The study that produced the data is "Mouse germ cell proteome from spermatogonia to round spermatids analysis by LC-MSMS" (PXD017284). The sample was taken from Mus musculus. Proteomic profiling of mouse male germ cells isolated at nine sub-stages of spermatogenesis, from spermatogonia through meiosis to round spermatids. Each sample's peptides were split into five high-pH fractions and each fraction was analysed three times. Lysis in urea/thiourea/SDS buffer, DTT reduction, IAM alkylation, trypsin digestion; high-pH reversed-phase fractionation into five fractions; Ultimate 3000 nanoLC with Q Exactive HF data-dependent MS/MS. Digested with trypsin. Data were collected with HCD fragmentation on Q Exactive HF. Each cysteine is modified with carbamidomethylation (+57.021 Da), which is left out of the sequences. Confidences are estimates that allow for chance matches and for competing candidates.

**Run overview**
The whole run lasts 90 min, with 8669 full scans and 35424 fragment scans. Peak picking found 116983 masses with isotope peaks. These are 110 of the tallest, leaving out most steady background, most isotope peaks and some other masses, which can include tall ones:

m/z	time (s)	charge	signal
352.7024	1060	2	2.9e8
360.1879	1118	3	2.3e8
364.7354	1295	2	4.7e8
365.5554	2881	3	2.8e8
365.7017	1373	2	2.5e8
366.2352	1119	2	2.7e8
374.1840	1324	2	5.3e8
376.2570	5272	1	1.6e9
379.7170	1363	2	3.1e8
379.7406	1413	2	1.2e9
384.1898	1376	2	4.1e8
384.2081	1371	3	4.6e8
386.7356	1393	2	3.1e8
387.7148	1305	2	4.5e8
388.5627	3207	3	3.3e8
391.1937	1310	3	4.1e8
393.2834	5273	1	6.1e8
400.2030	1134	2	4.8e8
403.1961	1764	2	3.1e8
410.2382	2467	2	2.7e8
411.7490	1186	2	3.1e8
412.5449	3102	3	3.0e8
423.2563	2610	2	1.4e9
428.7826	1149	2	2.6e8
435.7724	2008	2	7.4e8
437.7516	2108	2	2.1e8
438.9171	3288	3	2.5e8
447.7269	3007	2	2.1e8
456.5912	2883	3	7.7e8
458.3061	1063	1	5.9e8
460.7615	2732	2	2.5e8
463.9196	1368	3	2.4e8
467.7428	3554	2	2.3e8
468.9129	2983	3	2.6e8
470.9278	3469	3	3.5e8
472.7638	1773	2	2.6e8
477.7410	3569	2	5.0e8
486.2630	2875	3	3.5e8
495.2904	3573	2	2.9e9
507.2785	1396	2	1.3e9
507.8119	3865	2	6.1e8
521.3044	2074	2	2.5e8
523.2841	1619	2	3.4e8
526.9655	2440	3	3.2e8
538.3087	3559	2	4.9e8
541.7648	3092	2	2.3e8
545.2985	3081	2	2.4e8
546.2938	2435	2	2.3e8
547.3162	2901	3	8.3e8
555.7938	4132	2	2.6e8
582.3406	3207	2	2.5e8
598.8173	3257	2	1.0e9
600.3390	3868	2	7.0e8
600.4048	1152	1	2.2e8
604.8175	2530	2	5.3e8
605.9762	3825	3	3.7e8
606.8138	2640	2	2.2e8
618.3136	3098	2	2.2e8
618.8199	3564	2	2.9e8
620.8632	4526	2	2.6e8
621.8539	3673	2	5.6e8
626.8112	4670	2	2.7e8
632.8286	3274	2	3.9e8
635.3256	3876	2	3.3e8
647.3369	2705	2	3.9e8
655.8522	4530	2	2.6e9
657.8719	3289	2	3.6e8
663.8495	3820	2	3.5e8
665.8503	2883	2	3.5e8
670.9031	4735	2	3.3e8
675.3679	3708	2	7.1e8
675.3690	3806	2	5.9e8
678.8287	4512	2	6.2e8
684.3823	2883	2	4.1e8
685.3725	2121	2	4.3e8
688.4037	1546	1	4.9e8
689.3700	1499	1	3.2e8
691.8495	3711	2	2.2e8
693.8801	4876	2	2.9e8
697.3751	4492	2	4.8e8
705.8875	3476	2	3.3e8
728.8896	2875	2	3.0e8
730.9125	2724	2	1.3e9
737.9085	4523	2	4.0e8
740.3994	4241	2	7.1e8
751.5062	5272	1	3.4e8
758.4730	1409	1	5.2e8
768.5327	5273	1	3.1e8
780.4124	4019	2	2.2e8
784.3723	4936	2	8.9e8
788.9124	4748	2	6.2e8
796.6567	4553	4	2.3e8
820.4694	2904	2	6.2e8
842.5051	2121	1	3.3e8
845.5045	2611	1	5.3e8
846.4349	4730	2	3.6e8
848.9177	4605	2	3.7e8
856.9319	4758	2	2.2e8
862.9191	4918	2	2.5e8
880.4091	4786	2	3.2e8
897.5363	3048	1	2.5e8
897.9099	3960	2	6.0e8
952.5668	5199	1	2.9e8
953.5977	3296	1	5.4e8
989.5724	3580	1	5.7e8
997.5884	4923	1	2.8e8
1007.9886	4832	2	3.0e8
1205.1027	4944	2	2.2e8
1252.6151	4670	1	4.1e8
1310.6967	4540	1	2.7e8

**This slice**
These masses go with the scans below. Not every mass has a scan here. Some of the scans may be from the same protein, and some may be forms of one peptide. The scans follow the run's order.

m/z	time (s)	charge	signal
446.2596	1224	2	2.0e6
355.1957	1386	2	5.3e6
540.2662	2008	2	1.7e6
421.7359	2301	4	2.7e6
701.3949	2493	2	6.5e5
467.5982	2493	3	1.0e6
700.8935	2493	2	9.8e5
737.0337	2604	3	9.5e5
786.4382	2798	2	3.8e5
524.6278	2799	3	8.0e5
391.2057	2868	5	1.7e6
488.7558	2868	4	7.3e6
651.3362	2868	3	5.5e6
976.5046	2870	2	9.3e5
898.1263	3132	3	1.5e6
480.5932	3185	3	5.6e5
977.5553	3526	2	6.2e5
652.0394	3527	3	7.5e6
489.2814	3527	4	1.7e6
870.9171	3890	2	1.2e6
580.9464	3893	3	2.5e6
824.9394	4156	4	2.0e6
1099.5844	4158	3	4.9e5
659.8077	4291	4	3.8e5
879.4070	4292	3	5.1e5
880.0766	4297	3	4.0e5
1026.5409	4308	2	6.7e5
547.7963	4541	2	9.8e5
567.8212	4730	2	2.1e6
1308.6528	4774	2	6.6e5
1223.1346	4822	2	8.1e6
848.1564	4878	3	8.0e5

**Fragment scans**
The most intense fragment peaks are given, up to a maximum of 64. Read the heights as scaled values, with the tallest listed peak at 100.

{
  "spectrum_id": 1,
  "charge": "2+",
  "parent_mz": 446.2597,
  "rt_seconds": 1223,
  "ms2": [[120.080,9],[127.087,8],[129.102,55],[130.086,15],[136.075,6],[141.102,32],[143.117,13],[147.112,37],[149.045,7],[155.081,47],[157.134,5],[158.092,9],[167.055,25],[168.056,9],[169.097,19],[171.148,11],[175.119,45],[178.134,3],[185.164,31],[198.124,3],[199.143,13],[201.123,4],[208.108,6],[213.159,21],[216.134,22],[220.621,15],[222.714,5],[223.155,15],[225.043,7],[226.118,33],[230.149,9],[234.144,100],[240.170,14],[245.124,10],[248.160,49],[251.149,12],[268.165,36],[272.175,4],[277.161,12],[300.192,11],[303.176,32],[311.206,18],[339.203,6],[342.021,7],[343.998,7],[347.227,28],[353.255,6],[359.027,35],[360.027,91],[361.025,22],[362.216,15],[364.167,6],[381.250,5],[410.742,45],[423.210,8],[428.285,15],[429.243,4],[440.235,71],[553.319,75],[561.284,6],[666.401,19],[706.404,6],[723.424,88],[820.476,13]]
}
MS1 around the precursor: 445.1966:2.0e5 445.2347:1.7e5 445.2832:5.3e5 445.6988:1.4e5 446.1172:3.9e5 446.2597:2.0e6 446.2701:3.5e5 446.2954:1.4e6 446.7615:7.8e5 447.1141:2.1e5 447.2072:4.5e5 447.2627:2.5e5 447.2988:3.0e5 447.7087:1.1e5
Fragment assignments: {"a2": 141.102, "y1-NH3": 158.092, "b2": 169.097, "y1": 175.119, "a3": 198.124, "b3-H2O": 208.108, "y4++": 220.621, "b3": 226.118, "int PGI": 268.165, "y5++": 277.161, "y3": 303.176, "a4": 311.206, "b4": 339.203, "y7++": 362.216, "int PGIL": 381.250, "y8++": 410.742, "y4-NH3": 423.210, "y4": 440.235, "y5": 553.319, "y6": 666.401, "y7-NH3": 706.404, "y7": 723.424, "y8": 820.476}
Shortlist: {"APGILHGAR": 0.99}

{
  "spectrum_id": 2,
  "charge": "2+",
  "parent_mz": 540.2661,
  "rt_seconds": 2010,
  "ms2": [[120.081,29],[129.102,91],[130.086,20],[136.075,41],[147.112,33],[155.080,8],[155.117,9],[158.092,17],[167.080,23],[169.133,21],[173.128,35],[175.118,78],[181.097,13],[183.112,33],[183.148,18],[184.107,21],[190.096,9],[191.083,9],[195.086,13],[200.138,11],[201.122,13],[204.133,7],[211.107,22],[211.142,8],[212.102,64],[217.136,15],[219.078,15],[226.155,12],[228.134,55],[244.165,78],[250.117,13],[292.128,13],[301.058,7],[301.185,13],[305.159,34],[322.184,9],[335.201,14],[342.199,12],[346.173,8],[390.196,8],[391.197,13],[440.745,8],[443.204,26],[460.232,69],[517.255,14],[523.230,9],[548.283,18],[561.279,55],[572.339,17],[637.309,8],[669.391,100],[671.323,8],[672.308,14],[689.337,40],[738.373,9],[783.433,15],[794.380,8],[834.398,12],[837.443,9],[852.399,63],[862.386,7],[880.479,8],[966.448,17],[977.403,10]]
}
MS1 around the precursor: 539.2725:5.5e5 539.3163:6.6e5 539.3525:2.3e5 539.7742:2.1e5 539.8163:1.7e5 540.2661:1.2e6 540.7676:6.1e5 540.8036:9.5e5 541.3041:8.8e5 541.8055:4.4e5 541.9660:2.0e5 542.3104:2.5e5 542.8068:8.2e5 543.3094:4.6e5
Fragment assignments: {"imm(Y)": 136.075, "y1-NH3": 158.092, "y1": 175.118, "a2": 200.138, "b2-NH3": 211.107, "b2": 228.134, "b3": 391.197, "y4-NH3": 443.204, "y4": 460.232, "y5": 561.279, "y6-H2O": 671.323, "y6-NH3": 672.308, "y6": 689.337, "y7-H2O": 834.398, "y7": 852.399, "y8": 966.448}
Shortlist: {"LNYQTPGMR": 0.99}

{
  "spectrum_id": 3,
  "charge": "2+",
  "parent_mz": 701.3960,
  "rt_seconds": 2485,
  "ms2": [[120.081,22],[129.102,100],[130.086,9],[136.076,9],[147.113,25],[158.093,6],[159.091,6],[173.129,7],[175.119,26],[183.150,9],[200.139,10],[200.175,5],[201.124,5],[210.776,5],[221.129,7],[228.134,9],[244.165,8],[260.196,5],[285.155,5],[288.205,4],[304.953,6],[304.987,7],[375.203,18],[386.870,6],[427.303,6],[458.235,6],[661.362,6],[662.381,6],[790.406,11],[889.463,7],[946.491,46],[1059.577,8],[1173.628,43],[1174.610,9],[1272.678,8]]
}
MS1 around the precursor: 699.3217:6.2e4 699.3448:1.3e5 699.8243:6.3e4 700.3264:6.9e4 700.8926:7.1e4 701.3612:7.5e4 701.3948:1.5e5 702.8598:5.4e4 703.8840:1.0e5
Fragment assignments: {"y1-NH3": 158.093, "y1": 175.119, "a2": 200.175, "int LGG": 228.134, "int NLG": 285.155, "y7": 661.362, "y8": 790.406, "y9": 889.463, "y10": 946.491, "y11": 1059.577, "y12": 1173.628, "y13": 1272.678}
Shortlist: {"KVNLGVESLGGATR with an M+1 precursor": 0.99}

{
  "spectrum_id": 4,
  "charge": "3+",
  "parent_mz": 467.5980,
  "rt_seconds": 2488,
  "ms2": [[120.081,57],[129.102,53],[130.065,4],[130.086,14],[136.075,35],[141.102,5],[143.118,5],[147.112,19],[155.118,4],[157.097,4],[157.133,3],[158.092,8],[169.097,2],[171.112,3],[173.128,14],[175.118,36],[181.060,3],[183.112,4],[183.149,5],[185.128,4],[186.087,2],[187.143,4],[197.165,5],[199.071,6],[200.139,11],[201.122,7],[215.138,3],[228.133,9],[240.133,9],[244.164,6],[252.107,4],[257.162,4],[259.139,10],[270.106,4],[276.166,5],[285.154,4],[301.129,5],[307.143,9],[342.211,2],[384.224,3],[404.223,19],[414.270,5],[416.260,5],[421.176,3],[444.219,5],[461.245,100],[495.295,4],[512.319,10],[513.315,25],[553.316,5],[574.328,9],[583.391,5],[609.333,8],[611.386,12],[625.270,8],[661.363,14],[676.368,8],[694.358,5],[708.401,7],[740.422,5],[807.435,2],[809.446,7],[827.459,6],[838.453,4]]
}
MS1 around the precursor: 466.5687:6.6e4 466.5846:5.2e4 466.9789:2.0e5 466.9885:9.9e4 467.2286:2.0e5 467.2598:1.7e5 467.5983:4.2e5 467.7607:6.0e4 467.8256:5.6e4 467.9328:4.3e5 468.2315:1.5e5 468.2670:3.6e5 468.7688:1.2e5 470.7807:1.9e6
Fragment assignments: {"y1-NH3": 158.092, "y1": 175.118, "int GGA": 186.087, "int LGG": 228.133, "y2-NH3": 259.139, "y2": 276.166, "int NLG": 285.154, "b3": 342.211, "int VNLG": 384.224, "y4": 404.223, "y5-NH3": 444.219, "y5": 461.245, "b5-NH3": 495.295, "b5": 512.319, "y6": 574.328, "a6": 583.391, "b6": 611.386, "y7": 661.363, "b7": 740.422, "b8-H2O": 809.446, "b8": 827.459}
Shortlist: {"KVNLGVESLGGATR": 0.99}

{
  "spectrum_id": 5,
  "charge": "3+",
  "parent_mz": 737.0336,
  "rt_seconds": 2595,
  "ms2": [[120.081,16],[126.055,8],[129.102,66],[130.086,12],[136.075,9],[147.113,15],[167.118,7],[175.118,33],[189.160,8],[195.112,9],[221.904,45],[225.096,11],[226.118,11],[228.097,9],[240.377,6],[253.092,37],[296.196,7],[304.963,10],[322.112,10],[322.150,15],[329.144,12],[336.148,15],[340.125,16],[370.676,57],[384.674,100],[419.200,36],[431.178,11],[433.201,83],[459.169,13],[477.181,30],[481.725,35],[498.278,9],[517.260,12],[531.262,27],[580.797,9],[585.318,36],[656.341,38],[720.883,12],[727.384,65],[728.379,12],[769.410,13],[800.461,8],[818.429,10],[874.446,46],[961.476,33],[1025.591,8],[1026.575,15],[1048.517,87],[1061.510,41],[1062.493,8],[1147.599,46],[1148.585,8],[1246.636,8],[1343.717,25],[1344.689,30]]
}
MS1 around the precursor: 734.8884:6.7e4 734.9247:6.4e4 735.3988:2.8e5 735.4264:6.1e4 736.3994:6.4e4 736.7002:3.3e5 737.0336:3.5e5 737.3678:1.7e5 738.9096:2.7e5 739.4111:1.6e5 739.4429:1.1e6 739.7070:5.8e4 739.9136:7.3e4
Fragment assignments: {"imm(F)": 120.081, "int PP-CO": 167.118, "y1": 175.118, "int PP": 195.112, "a2": 225.096, "b2": 253.092, "int PVV": 296.196, "b3-H2O": 322.112, "int SHP": 322.150, "b6++": 336.148, "b3": 340.125, "b7++": 384.674, "int SHPP": 419.200, "b8++": 433.201, "b4-H2O": 459.169, "b4": 477.181, "b9++": 481.725, "y4": 498.278, "b10++": 531.262, "b11++": 580.797, "y5": 585.318, "y6": 656.341, "y14++": 720.883, "y7": 727.384, "y15++": 769.410, "y8": 874.446, "y9": 961.476, "y10": 1048.517, "b10": 1061.510, "y11": 1147.599, "y12": 1246.636, "y13": 1343.717}
Shortlist: {"DHSHPPPPPVVSSFAASHSVR with an M+1 precursor": 0.99}

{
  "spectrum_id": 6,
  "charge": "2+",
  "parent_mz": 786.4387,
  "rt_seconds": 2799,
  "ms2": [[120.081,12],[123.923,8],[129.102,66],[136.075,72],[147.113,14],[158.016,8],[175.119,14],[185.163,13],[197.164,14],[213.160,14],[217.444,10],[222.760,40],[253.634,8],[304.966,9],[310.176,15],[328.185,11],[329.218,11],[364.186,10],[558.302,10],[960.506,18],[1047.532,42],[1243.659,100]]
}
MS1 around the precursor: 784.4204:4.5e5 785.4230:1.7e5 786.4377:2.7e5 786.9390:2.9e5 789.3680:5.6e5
Fragment assignments: {"y1": 175.119, "b3": 329.218, "y9": 960.506, "y10": 1047.532, "y12": 1243.659}
Shortlist: {"KSLPVSGTLEQVASR": 0.90}

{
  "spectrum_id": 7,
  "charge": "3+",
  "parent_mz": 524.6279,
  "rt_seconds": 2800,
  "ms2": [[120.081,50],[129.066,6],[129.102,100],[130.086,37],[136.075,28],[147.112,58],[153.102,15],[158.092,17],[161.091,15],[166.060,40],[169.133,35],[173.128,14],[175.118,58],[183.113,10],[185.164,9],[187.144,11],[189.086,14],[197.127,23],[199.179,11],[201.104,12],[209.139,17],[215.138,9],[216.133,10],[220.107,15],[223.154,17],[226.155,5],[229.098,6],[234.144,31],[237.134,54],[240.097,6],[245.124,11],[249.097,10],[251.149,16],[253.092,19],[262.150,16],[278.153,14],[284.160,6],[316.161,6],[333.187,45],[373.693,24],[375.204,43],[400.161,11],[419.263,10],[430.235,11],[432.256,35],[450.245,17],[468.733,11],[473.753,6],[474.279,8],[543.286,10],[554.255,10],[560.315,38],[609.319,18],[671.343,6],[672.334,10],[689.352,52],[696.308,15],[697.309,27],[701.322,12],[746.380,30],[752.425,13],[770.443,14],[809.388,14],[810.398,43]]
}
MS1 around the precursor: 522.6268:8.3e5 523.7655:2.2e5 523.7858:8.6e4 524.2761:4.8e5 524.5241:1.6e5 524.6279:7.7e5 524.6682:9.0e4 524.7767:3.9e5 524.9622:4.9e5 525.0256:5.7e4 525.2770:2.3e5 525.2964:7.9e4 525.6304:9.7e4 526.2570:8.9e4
Fragment assignments: {"y1-NH3": 158.092, "y1": 175.118, "b2": 216.133, "y2-NH3": 245.124, "y2": 262.150, "int PVS": 284.160, "y3-NH3": 316.161, "y3": 333.187, "y4": 432.256, "y5-NH3": 543.286, "y5": 560.315, "y6-H2O": 671.343, "y6-NH3": 672.334, "y6": 689.352, "b8-H2O": 752.425, "b8": 770.443}
Shortlist: {"KSLPVSGTLEQVASR": 0.99}
Probable co-eluting peptide: TSIHDFLSK, charge 2, m/z 524.28; its peaks: y1 147.112, b2 189.086, y2 234.144, b5 554.255, y5 609.319, b6 701.322, y6 746.380

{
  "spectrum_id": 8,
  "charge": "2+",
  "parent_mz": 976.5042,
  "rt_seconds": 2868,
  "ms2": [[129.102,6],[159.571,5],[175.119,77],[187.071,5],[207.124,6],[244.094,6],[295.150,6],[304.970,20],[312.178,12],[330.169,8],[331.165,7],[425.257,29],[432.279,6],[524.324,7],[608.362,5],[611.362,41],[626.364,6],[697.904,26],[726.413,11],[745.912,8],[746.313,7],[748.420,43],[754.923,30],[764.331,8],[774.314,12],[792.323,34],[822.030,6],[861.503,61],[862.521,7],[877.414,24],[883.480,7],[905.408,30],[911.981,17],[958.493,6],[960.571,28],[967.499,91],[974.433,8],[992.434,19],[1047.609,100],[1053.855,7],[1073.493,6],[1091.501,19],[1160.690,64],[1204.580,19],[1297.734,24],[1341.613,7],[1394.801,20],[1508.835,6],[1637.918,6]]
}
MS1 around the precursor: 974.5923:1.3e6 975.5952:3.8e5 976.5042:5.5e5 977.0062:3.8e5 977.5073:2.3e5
Fragment assignments: {"y1": 175.119, "b2": 187.071, "b3": 244.094, "y2-NH3": 295.150, "y2": 312.178, "y3": 425.257, "y4": 524.324, "y5": 611.362, "y12++": 697.904, "y13++": 726.413, "y14-H2O++": 745.912, "y6": 748.420, "y14++": 754.923, "a9": 764.331, "b9-H2O": 774.314, "b9": 792.323, "y7": 861.503, "a10": 877.414, "y17++": 883.480, "b10": 905.408, "y18++": 911.981, "y8": 960.571, "p-H2O++": 967.499, "b11-H2O": 974.433, "b11": 992.434, "y9": 1047.609, "b12-H2O": 1073.493, "b12": 1091.501, "y10": 1160.690, "b13": 1204.580, "y11": 1297.734, "y12": 1394.801, "y14": 1508.835}
Shortlist: {"EGGAEGGPHLSVLHSVLHR": 0.99}

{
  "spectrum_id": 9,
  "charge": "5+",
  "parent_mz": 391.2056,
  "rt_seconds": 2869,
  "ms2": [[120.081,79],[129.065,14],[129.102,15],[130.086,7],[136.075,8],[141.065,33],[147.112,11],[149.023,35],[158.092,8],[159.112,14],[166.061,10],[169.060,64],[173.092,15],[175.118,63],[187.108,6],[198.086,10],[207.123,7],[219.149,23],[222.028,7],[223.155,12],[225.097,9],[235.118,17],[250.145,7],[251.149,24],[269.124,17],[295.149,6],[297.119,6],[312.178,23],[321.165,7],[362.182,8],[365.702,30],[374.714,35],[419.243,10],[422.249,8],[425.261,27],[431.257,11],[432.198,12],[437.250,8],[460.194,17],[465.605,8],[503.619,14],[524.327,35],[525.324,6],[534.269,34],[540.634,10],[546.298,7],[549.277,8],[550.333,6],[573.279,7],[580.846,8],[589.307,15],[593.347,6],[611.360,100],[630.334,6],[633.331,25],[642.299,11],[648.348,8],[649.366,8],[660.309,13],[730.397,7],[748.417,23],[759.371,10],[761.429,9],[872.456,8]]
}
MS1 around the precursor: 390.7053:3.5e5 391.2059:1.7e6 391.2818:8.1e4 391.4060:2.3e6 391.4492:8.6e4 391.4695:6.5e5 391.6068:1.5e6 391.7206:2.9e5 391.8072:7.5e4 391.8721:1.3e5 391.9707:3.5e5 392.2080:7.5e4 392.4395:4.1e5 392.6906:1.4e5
The same neutral mass as scan 8, in a different charge state and at about the same time. Recurring here: that scan's y1, y2, y3, y4, y5 and y6.
Fragment assignments: {"int GA": 129.065, "y1-NH3": 158.092, "int SV-CO": 159.112, "b2-H2O": 169.060, "y1": 175.118, "int SV": 187.108, "int PH-CO": 207.123, "int HL-CO": 223.155, "int HS": 225.097, "int PH": 235.118, "y6+++": 250.145, "int HL": 251.149, "y2-NH3": 295.149, "b4-H2O": 297.119, "y2": 312.178, "y6++": 374.714, "y7-H2O++": 422.249, "y3": 425.261, "y7++": 431.257, "int HLSV": 437.250, "y12+++": 465.605, "y14+++": 503.619, "y4": 524.327, "y10++": 580.846, "y5-H2O": 593.347, "y5": 611.360, "y6": 748.417}
Shortlist: {"EGGAEGGPHLSVLHSVLHR": 0.99}

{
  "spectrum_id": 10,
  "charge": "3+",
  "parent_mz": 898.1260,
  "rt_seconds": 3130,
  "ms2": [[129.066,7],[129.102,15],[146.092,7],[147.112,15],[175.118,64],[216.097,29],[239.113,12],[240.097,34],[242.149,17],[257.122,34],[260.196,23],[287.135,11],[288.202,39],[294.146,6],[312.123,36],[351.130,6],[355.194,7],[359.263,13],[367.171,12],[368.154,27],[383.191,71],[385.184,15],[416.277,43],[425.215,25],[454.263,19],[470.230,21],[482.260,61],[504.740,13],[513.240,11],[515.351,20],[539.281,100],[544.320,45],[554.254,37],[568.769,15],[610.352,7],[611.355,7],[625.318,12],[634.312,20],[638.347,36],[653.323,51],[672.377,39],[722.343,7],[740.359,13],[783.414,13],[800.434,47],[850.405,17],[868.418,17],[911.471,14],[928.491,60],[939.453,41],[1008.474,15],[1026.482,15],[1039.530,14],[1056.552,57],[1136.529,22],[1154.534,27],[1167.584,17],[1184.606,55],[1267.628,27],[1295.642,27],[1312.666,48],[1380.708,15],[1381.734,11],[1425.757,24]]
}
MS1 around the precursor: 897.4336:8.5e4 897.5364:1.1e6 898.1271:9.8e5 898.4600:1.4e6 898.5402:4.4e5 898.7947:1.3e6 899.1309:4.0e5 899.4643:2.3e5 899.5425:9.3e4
Fragment assignments: {"y1": 175.118, "int SQ": 216.097, "int QL": 242.149, "int QQ": 257.122, "int SQA": 287.135, "y2": 288.202, "int QQQ": 385.184, "b4": 425.215, "b9++": 470.230, "b10-H2O++": 504.740, "int QQQQ": 513.240, "y4": 544.320, "b5": 554.254, "b11-H2O++": 568.769, "b12-H2O++": 625.318, "b12++": 634.312, "b6": 653.323, "y5": 672.377, "b7-H2O": 722.343, "b7": 740.359, "y6-NH3": 783.414, "y6": 800.434, "b8-H2O": 850.405, "b8": 868.418, "y7-NH3": 911.471, "y7": 928.491, "b9": 939.453, "b10-H2O": 1008.474, "b10": 1026.482, "y8-NH3": 1039.530, "y8": 1056.552, "b11-H2O": 1136.529, "b11": 1154.534, "y9-NH3": 1167.584, "y9": 1184.606, "b12": 1267.628, "y10-NH3": 1295.642, "y10": 1312.666, "b13": 1380.708, "y11": 1425.757}
Shortlist: {"SSHIEVSQASQLLQQQQQQQQLR": 0.99}

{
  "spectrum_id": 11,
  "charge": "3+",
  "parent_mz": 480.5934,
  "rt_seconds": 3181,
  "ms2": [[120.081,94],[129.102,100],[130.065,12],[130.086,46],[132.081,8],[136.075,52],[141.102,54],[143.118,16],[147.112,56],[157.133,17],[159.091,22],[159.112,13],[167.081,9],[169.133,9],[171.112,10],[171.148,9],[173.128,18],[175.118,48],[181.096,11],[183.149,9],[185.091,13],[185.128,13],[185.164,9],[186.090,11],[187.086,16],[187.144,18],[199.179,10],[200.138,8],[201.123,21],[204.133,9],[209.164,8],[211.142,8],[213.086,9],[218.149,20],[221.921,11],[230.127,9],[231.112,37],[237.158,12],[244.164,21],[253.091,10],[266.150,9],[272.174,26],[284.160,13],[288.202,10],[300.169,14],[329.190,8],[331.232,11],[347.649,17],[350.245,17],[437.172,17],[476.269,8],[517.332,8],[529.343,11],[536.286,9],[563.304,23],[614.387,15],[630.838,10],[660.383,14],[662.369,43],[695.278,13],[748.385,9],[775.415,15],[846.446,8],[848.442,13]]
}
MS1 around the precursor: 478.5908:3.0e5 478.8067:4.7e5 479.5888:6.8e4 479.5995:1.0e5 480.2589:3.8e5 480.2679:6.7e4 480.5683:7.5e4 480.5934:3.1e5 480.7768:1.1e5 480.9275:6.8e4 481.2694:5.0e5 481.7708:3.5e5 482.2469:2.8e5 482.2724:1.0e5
Fragment assignments: {"imm(F)": 120.081, "y1-H2O": 129.102, "y1-NH3": 130.086, "y1": 147.112, "y2-H2O": 200.138, "y2-NH3": 201.123, "y2": 218.149, "int PSV-H2O": 266.150, "int PSV": 284.160, "y3": 331.232, "b6-H2O++": 347.649, "y5": 517.332, "y6": 614.387, "b6-NH3": 695.278}
Shortlist: {"QFPSHDLPSVLAK with an M+1 precursor": 0.90}

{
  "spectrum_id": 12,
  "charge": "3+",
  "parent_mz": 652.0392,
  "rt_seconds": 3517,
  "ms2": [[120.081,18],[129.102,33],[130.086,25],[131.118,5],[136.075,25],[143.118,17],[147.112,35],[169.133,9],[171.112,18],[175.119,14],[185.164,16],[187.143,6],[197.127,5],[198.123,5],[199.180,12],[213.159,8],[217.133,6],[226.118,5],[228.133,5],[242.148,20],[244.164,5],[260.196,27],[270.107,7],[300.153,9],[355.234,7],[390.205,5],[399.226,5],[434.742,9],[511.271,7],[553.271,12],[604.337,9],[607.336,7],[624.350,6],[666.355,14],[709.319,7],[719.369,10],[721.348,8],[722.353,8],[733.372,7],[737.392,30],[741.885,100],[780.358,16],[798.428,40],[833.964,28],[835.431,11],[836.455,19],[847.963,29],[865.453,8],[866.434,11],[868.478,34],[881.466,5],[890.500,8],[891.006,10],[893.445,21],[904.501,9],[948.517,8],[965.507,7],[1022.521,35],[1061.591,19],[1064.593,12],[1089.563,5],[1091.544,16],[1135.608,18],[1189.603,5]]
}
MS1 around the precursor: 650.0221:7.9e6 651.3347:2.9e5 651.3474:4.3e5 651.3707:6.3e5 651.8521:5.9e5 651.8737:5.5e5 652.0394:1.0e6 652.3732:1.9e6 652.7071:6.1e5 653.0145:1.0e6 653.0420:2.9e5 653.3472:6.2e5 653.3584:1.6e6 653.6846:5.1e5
Fragment assignments: {"y1-H2O": 129.102, "y1-NH3": 130.086, "imm(Y)": 136.075, "y1": 147.112, "y2": 260.196, "int PGD": 270.107, "b10++": 607.336, "b13-NH3++": 733.372, "b13++": 741.885, "b14++": 798.428, "y15-H2O++": 833.964, "b15++": 847.963, "y16-H2O++": 890.500, "y16-H2O++ M+1": 891.006, "b16++": 904.501}
Shortlist: {"RIEEYGLRPVPGDLVLK": 0.90}
Probable co-eluting peptide: RPPDNEALPVPFLHAQR, charge 3, m/z 653.01; its peaks: y1 175.119, y4 511.271, b6 709.319, b7 780.358, y7 868.478, b8 893.445, y9 1064.593, b10 1089.563

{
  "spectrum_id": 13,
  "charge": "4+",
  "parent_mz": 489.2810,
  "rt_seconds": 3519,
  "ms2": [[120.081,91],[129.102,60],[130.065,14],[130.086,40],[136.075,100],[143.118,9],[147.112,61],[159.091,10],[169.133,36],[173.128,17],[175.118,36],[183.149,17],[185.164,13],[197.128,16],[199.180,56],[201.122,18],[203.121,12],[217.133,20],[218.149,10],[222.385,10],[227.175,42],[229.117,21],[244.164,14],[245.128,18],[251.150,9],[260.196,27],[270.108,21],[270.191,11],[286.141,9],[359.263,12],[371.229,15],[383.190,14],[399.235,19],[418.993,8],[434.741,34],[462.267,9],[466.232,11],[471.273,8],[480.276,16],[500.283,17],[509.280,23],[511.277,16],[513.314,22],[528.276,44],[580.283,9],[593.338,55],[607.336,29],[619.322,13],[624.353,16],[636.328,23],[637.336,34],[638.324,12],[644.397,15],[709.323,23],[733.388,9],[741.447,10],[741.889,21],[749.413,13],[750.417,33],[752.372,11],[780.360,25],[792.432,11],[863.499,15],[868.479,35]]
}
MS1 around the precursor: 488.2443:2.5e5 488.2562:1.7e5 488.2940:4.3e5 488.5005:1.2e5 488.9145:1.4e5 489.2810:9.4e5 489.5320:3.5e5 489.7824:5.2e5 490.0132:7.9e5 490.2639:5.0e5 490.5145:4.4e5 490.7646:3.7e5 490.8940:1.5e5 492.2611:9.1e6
The same neutral mass as scan 12, in a different charge state and at about the same time. The peaks in common include that scan's b10++, b13++, y1 and y2.
Fragment assignments: {"y1-H2O": 129.102, "y1-NH3": 130.086, "imm(Y)": 136.075, "y1": 147.112, "y2": 260.196, "int PGD": 270.108, "b2": 270.191, "int GDL": 286.141, "y3": 359.263, "y7++": 371.229, "int PGDL": 383.190, "b3": 399.235, "a4": 500.283, "b8++": 509.280, "b4": 528.276, "b10++": 607.336, "y6": 644.397, "y7": 741.447, "b13++": 741.889}
Shortlist: {"RIEEYGLRPVPGDLVLK": 0.99}

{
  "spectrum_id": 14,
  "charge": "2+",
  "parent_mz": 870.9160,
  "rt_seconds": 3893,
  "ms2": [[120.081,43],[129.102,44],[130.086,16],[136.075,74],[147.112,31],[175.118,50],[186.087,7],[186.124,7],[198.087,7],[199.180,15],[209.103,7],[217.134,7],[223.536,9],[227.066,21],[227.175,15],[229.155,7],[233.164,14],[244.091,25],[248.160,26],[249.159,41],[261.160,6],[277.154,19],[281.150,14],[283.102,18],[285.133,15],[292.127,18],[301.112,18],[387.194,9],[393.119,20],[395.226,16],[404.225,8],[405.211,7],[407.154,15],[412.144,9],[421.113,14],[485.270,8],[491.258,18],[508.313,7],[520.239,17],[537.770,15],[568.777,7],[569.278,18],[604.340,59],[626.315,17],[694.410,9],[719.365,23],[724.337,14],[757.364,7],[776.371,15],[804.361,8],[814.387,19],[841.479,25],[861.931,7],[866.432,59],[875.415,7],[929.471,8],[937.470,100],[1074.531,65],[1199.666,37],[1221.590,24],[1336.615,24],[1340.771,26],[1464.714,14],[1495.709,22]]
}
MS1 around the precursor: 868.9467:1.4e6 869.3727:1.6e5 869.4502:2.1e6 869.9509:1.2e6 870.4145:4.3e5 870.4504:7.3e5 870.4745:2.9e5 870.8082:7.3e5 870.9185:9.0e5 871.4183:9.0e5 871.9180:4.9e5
Fragment assignments: {"imm(F)": 120.081, "imm(Y)": 136.075, "y1": 175.118, "int HA": 209.103, "int QD": 244.091, "a2": 249.159, "b2": 277.154, "int FH": 285.133, "int YQ": 292.127, "y4-NH3": 387.194, "y4": 404.225, "b3": 405.211, "int YQD": 407.154, "y5": 491.258, "b4": 520.239, "y10++": 537.770, "y6": 604.340, "y7": 719.365, "b13-H2O++": 724.337, "a6": 776.371, "b6": 804.361, "y14++": 814.387, "y8": 866.432, "b7": 875.415, "y9": 937.470, "y10": 1074.531, "y11": 1221.590, "y12": 1336.615}
Shortlist: {"LYQDFHAFDLSGATR": 0.99}

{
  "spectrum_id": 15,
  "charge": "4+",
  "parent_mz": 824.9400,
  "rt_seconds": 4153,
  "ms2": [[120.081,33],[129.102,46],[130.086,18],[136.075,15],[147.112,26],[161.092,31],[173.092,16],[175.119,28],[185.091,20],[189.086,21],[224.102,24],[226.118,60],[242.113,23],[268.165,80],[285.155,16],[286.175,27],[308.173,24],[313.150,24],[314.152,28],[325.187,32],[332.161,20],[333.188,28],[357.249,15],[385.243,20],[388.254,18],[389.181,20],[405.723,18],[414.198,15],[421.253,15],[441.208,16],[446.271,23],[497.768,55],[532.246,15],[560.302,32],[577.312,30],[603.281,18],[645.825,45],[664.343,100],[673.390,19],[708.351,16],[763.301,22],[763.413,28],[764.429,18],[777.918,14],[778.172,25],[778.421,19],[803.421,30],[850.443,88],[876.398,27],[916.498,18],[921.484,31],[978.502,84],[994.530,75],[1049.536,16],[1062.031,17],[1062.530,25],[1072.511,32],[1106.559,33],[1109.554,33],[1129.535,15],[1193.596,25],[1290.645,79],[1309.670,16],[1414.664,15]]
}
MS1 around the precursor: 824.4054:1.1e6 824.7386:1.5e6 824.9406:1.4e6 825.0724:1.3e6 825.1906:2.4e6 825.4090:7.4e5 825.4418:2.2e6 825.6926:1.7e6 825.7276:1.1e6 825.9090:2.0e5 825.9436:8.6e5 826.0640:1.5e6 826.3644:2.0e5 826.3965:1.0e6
Fragment assignments: {"y1-H2O": 129.102, "y1-NH3": 130.086, "y1": 147.112, "a2": 161.092, "b2": 189.086, "int LGH": 308.173, "int SPQ": 313.150, "int PQV": 325.187, "int ALSL": 385.243, "y3": 388.254, "y7++": 405.723, "b4": 414.198, "int LGHI": 421.253, "y9++": 497.768, "y5": 560.302, "y6": 673.390, "y21+++": 708.351, "y30++++": 777.918, "y30++++ M+1": 778.172, "y30++++ M+2": 778.421, "y9": 994.530, "y21++": 1062.031, "y21++ M+1": 1062.530, "y10": 1109.554, "y12": 1309.670}
Shortlist: {"TSPQVLGHILKPGTTESGALSLDPSHIGDLQK": 0.90}
Probable co-eluting peptide: VMTIPYQPMPASSPVICAGGQDR, charge 3, m/z 825.73; its peaks: y1 175.119, b3 332.161, y5 532.246, y6 603.281, y8 876.398, y10 1072.511, y14 1414.664

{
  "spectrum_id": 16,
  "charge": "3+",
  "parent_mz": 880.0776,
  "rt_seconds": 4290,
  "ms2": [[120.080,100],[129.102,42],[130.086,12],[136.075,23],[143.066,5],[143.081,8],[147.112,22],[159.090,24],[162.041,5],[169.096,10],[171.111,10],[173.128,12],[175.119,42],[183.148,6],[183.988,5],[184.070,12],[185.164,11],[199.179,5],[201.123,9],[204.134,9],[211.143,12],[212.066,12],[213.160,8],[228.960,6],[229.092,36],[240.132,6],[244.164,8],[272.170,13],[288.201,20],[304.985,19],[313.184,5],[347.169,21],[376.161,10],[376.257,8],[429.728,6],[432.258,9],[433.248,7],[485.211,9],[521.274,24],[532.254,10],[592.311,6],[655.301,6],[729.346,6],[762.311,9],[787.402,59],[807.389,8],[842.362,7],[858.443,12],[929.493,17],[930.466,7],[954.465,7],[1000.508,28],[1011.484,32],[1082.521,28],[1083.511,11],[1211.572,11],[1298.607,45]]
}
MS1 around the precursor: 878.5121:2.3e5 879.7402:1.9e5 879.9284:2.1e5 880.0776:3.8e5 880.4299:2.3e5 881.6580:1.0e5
Fragment assignments: {"imm(F)": 120.080, "y1-H2O": 129.102, "y1-NH3": 130.086, "imm(Y)": 136.075, "y1": 147.112, "y2": 204.134, "b2-NH3": 212.066, "b2": 229.092, "int AAP": 240.132, "b3": 376.161, "y8++": 429.728, "int PSHY": 485.211, "y12-NH3++": 592.311, "b13++": 762.311, "y7": 787.402, "y8": 858.443, "y9": 929.493, "y10": 1000.508}
Shortlist: {"NNFTDLHNMSFDSLAAAPSHYVGK with an M+2 precursor": 0.90}

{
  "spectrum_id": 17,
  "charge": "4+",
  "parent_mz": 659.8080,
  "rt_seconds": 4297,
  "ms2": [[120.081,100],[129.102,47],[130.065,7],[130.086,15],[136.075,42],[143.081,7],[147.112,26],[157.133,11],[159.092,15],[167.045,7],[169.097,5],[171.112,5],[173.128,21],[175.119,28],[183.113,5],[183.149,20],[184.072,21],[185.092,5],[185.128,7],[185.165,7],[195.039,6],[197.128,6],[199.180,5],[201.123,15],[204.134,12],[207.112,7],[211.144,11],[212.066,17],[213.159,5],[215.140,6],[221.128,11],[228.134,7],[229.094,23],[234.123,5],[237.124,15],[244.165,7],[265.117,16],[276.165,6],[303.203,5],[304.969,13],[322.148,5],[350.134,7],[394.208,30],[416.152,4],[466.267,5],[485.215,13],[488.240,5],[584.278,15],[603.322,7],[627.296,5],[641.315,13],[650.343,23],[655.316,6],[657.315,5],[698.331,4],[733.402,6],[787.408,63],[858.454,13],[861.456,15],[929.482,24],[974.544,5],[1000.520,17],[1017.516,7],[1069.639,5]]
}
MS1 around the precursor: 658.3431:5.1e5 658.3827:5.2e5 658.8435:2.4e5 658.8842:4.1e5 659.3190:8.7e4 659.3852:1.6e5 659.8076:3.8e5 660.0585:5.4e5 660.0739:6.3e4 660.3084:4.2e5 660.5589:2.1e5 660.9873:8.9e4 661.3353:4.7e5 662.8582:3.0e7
Fragment assignments: {"imm(F)": 120.081, "y1-H2O": 129.102, "y1-NH3": 130.086, "imm(Y)": 136.075, "int AA": 143.081, "y1": 147.112, "int LA-CO": 157.133, "int AP": 169.097, "int SL-CO": 173.128, "int SL-H2O": 183.113, "int PS": 185.092, "int LA": 185.128, "int SL": 201.123, "y2": 204.134, "b2-NH3": 212.066, "b2": 229.094, "y3": 303.203, "int PSH": 322.148, "int SFD": 350.134, "y7++": 394.208, "y4": 466.267, "int PSHY": 485.215, "y14+++": 488.240, "int PSHYV": 584.278, "y5": 603.322, "p-H2O++++": 655.316, "y7": 787.408, "y8": 858.454, "y9": 929.482, "y10": 1000.520}
Shortlist: {"NNFTDLHNMSFDSLAAAPSHYVGK": 0.90}

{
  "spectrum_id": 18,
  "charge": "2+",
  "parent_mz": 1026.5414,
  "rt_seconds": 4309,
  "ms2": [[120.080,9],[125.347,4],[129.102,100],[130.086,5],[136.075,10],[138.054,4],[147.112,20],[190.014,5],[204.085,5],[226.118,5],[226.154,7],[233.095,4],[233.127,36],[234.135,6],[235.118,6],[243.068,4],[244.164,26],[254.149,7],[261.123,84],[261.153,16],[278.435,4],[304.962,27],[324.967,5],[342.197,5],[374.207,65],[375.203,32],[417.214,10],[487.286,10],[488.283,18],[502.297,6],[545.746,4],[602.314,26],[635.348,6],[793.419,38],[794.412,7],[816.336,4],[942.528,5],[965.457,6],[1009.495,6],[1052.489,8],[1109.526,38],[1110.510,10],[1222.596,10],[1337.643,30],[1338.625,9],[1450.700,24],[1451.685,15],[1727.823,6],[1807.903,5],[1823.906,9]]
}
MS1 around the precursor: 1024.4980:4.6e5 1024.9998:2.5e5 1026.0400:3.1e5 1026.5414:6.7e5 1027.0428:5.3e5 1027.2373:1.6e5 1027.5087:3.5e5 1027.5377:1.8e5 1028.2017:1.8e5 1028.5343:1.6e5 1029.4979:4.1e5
Fragment assignments: none
Shortlist: not identified

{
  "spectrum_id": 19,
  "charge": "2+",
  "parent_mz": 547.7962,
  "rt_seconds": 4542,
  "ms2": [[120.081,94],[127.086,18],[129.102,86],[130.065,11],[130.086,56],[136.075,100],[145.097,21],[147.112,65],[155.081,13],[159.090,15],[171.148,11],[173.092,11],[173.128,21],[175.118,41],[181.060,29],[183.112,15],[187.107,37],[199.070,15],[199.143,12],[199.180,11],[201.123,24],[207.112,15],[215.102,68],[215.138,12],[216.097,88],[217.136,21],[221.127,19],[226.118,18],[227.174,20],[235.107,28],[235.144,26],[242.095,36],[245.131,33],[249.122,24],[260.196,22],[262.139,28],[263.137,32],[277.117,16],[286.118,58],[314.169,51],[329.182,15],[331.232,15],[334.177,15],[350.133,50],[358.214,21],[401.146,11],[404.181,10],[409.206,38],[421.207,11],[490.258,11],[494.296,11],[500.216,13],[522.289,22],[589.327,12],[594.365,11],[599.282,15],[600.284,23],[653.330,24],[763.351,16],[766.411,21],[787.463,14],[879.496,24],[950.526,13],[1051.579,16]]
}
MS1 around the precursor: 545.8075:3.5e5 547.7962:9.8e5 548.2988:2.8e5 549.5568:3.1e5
Fragment assignments: {"imm(F)": 120.081, "y1-H2O": 129.102, "y1-NH3": 130.086, "y1": 147.112, "b2-NH3": 199.070, "b2": 216.097, "y2": 262.139, "b3": 329.182, "int LLM": 358.214, "y3": 409.206, "y4": 522.289, "y5": 653.330, "y6": 766.411, "y7": 879.496}
Shortlist: {"SQLLMLFDK": 0.99}

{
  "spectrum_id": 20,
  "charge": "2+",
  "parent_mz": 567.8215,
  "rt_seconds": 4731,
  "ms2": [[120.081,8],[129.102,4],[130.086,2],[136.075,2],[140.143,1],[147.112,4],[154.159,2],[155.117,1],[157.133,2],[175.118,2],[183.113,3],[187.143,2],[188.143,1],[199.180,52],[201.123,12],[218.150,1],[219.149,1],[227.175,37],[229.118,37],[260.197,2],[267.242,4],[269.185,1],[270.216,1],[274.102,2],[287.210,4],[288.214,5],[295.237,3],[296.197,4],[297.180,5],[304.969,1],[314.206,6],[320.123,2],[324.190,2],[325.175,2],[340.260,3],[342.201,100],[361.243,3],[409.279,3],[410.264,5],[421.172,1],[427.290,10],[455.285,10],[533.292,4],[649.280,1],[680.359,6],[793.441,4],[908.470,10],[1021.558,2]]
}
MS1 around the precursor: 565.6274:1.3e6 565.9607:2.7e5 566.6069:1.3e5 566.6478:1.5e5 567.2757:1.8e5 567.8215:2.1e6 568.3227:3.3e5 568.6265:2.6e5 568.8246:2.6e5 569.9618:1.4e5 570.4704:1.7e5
Fragment assignments: {"imm(F)": 120.081, "y1-H2O": 129.102, "y1-NH3": 130.086, "y1": 147.112, "a2": 199.180, "int LD-CO": 201.123, "b2": 227.175, "int LD": 229.118, "y2": 260.197, "int GDT": 274.102, "a3": 314.206, "int FGD": 320.123, "b3-H2O": 324.190, "b3": 342.201, "y3": 361.243, "int FGDT": 421.172, "a4": 427.290, "b4": 455.285, "y5": 533.292, "y6": 680.359, "y7": 793.441, "y8": 908.470, "y9": 1021.558}
Shortlist: {"LLDLFGDTLK": 0.99}

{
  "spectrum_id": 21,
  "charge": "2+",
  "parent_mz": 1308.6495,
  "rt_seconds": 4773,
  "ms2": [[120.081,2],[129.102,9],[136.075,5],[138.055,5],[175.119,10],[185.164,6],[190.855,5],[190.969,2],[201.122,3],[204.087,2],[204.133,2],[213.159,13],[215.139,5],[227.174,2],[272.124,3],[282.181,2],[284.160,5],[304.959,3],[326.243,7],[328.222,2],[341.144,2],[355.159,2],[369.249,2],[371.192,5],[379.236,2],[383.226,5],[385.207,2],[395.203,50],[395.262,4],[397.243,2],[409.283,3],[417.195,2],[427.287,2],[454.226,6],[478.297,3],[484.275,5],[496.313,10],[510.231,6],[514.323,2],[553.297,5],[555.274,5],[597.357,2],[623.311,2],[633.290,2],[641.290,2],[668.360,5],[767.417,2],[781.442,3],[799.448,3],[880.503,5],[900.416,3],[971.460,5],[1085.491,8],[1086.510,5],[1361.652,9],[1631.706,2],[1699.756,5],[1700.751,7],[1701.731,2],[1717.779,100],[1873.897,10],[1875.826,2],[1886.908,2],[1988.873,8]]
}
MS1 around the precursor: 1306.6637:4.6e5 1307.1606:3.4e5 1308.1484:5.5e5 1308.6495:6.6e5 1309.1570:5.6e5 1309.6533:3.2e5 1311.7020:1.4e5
Fragment assignments: {"imm(Y)": 136.075, "y1": 175.119, "a2": 185.164, "int SI": 201.122, "b2": 213.159, "int LT": 215.139, "int LL": 227.174, "int DGV": 272.124, "b3": 326.243, "int LLT": 328.222, "int IDGV": 385.207, "y3": 395.203, "b4-H2O": 409.283, "int TSID": 417.195, "b4": 427.287, "b5-H2O": 496.313, "y4": 510.231, "b5": 514.323, "y5": 623.311, "int PGSDYI": 633.290, "b8-H2O": 781.442, "b8": 799.448, "b9-H2O": 880.503, "y7": 900.416, "y8": 971.460, "y9": 1085.491, "y20-NH3++": 1086.510, "y11": 1361.652, "y15-H2O": 1699.756, "y15-NH3": 1700.751, "y15": 1717.779, "y17": 1873.897, "y18": 1988.873}
Shortlist: {"VLLTSIDGVPGSDYINANYIDGYR with an M+1 precursor": 0.99}

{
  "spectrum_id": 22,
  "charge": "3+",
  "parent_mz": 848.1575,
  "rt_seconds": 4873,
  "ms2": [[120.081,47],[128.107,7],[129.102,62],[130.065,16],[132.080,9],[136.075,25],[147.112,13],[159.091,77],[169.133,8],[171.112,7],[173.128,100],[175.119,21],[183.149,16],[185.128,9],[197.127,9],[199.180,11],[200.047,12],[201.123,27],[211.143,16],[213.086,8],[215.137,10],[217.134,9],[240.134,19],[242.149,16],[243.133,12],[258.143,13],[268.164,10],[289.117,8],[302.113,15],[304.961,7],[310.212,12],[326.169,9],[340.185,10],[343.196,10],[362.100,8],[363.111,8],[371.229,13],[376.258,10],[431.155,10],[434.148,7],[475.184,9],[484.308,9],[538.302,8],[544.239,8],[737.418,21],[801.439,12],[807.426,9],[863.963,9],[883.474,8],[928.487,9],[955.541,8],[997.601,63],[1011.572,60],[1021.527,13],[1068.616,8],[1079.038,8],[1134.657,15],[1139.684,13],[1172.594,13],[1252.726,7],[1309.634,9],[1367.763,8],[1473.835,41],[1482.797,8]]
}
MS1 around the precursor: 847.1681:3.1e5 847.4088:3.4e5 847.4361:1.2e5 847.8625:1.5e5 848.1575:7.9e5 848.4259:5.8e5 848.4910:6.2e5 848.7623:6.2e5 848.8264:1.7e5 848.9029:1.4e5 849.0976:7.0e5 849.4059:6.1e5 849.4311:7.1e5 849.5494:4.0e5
Fragment assignments: {"y1": 175.119, "b2-H2O": 240.134, "b2": 258.143, "int PLE": 340.185, "int TIQ": 343.196, "b3": 371.229, "b4": 484.308, "y13++": 737.418, "b8": 955.541, "y9": 997.601, "b9": 1068.616, "y10": 1134.657, "y13": 1473.835}
Shortlist: {"KEILETIQLPLEHPELLSLGLR with an M+1 precursor": 0.90}

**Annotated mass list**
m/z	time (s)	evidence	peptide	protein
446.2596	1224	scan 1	APGILHGAR	Wdr73
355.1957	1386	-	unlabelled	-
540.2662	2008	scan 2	LNYQTPGMR	Ptprf
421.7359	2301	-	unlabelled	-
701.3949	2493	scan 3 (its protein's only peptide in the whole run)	KVNLGVESLGGATR with an M+1 precursor	Znf451 (rests on one peptide)
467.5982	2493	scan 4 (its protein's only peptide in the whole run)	KVNLGVESLGGATR	Znf451 (rests on one peptide)
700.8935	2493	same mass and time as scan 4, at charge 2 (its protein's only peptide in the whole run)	KVNLGVESLGGATR	Znf451 (rests on one peptide)
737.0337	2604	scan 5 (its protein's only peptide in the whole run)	DHSHPPPPPVVSSFAASHSVR with an M+1 precursor	Pex6 (rests on one peptide)
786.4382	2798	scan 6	KSLPVSGTLEQVASR	Wiz
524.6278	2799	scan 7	KSLPVSGTLEQVASR	Wiz
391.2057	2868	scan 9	EGGAEGGPHLSVLHSVLHR	Ints5
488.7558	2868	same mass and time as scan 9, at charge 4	EGGAEGGPHLSVLHSVLHR	Ints5
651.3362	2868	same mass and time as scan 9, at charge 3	EGGAEGGPHLSVLHSVLHR	Ints5
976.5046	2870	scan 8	EGGAEGGPHLSVLHSVLHR	Ints5
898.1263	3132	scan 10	SSHIEVSQASQLLQQQQQQQQLR	a variant or close relative of Ncor1
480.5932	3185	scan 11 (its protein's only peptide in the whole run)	QFPSHDLPSVLAK with an M+1 precursor	Nprl3 (rests on one peptide)
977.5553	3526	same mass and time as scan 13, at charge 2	RIEEYGLRPVPGDLVLK	Pus7
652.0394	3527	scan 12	RIEEYGLRPVPGDLVLK	Pus7
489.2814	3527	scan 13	RIEEYGLRPVPGDLVLK	Pus7
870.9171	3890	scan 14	LYQDFHAFDLSGATR	Wdr73
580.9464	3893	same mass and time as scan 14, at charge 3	LYQDFHAFDLSGATR	Wdr73
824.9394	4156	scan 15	TSPQVLGHILKPGTTESGALSLDPSHIGDLQK	Nufip2
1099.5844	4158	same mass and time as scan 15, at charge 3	TSPQVLGHILKPGTTESGALSLDPSHIGDLQK	Nufip2
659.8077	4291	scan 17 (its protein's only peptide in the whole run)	NNFTDLHNMSFDSLAAAPSHYVGK	Zmat1 (rests on one peptide)
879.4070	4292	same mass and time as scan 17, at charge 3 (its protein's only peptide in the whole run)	NNFTDLHNMSFDSLAAAPSHYVGK	Zmat1 (rests on one peptide)
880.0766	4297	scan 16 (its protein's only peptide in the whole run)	NNFTDLHNMSFDSLAAAPSHYVGK with an M+2 precursor	Zmat1 (rests on one peptide)
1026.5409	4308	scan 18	unlabelled	-
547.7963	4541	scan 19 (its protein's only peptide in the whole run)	SQLLMLFDK	Nprl3 (rests on one peptide)
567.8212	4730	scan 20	LLDLFGDTLK	Pcnt
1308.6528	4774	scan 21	VLLTSIDGVPGSDYINANYIDGYR with an M+1 precursor	Ptprf
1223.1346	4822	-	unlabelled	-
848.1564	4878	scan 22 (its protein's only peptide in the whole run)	KEILETIQLPLEHPELLSLGLR with an M+1 precursor	Pex6 (rests on one peptide)

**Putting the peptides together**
- Scans 1 and 14: 2 peptides of Integrator complex assembly factor WDR73 (Wdr73, Q9CWR1). These scans cover residues 14-28 and 146-154 of its 371 residues.
- Scans 2 and 21: 2 peptides of Receptor-type tyrosine-protein phosphatase F (Ptprf, A2A8L5). These scans cover residues 1310-1318 and 1383-1406 of its 1898 residues.
- Scans 5 and 22: 2 peptides of Peroxisomal ATPase PEX6 (Pex6, Q99LC9). These scans cover residues 172-192 and 716-737 of its 981 residues.
- Scans 11 and 19: 2 peptides of GATOR1 complex protein NPRL3 (Nprl3, Q8VIJ8). These scans cover residues 355-367 and 538-546 of its 569 residues.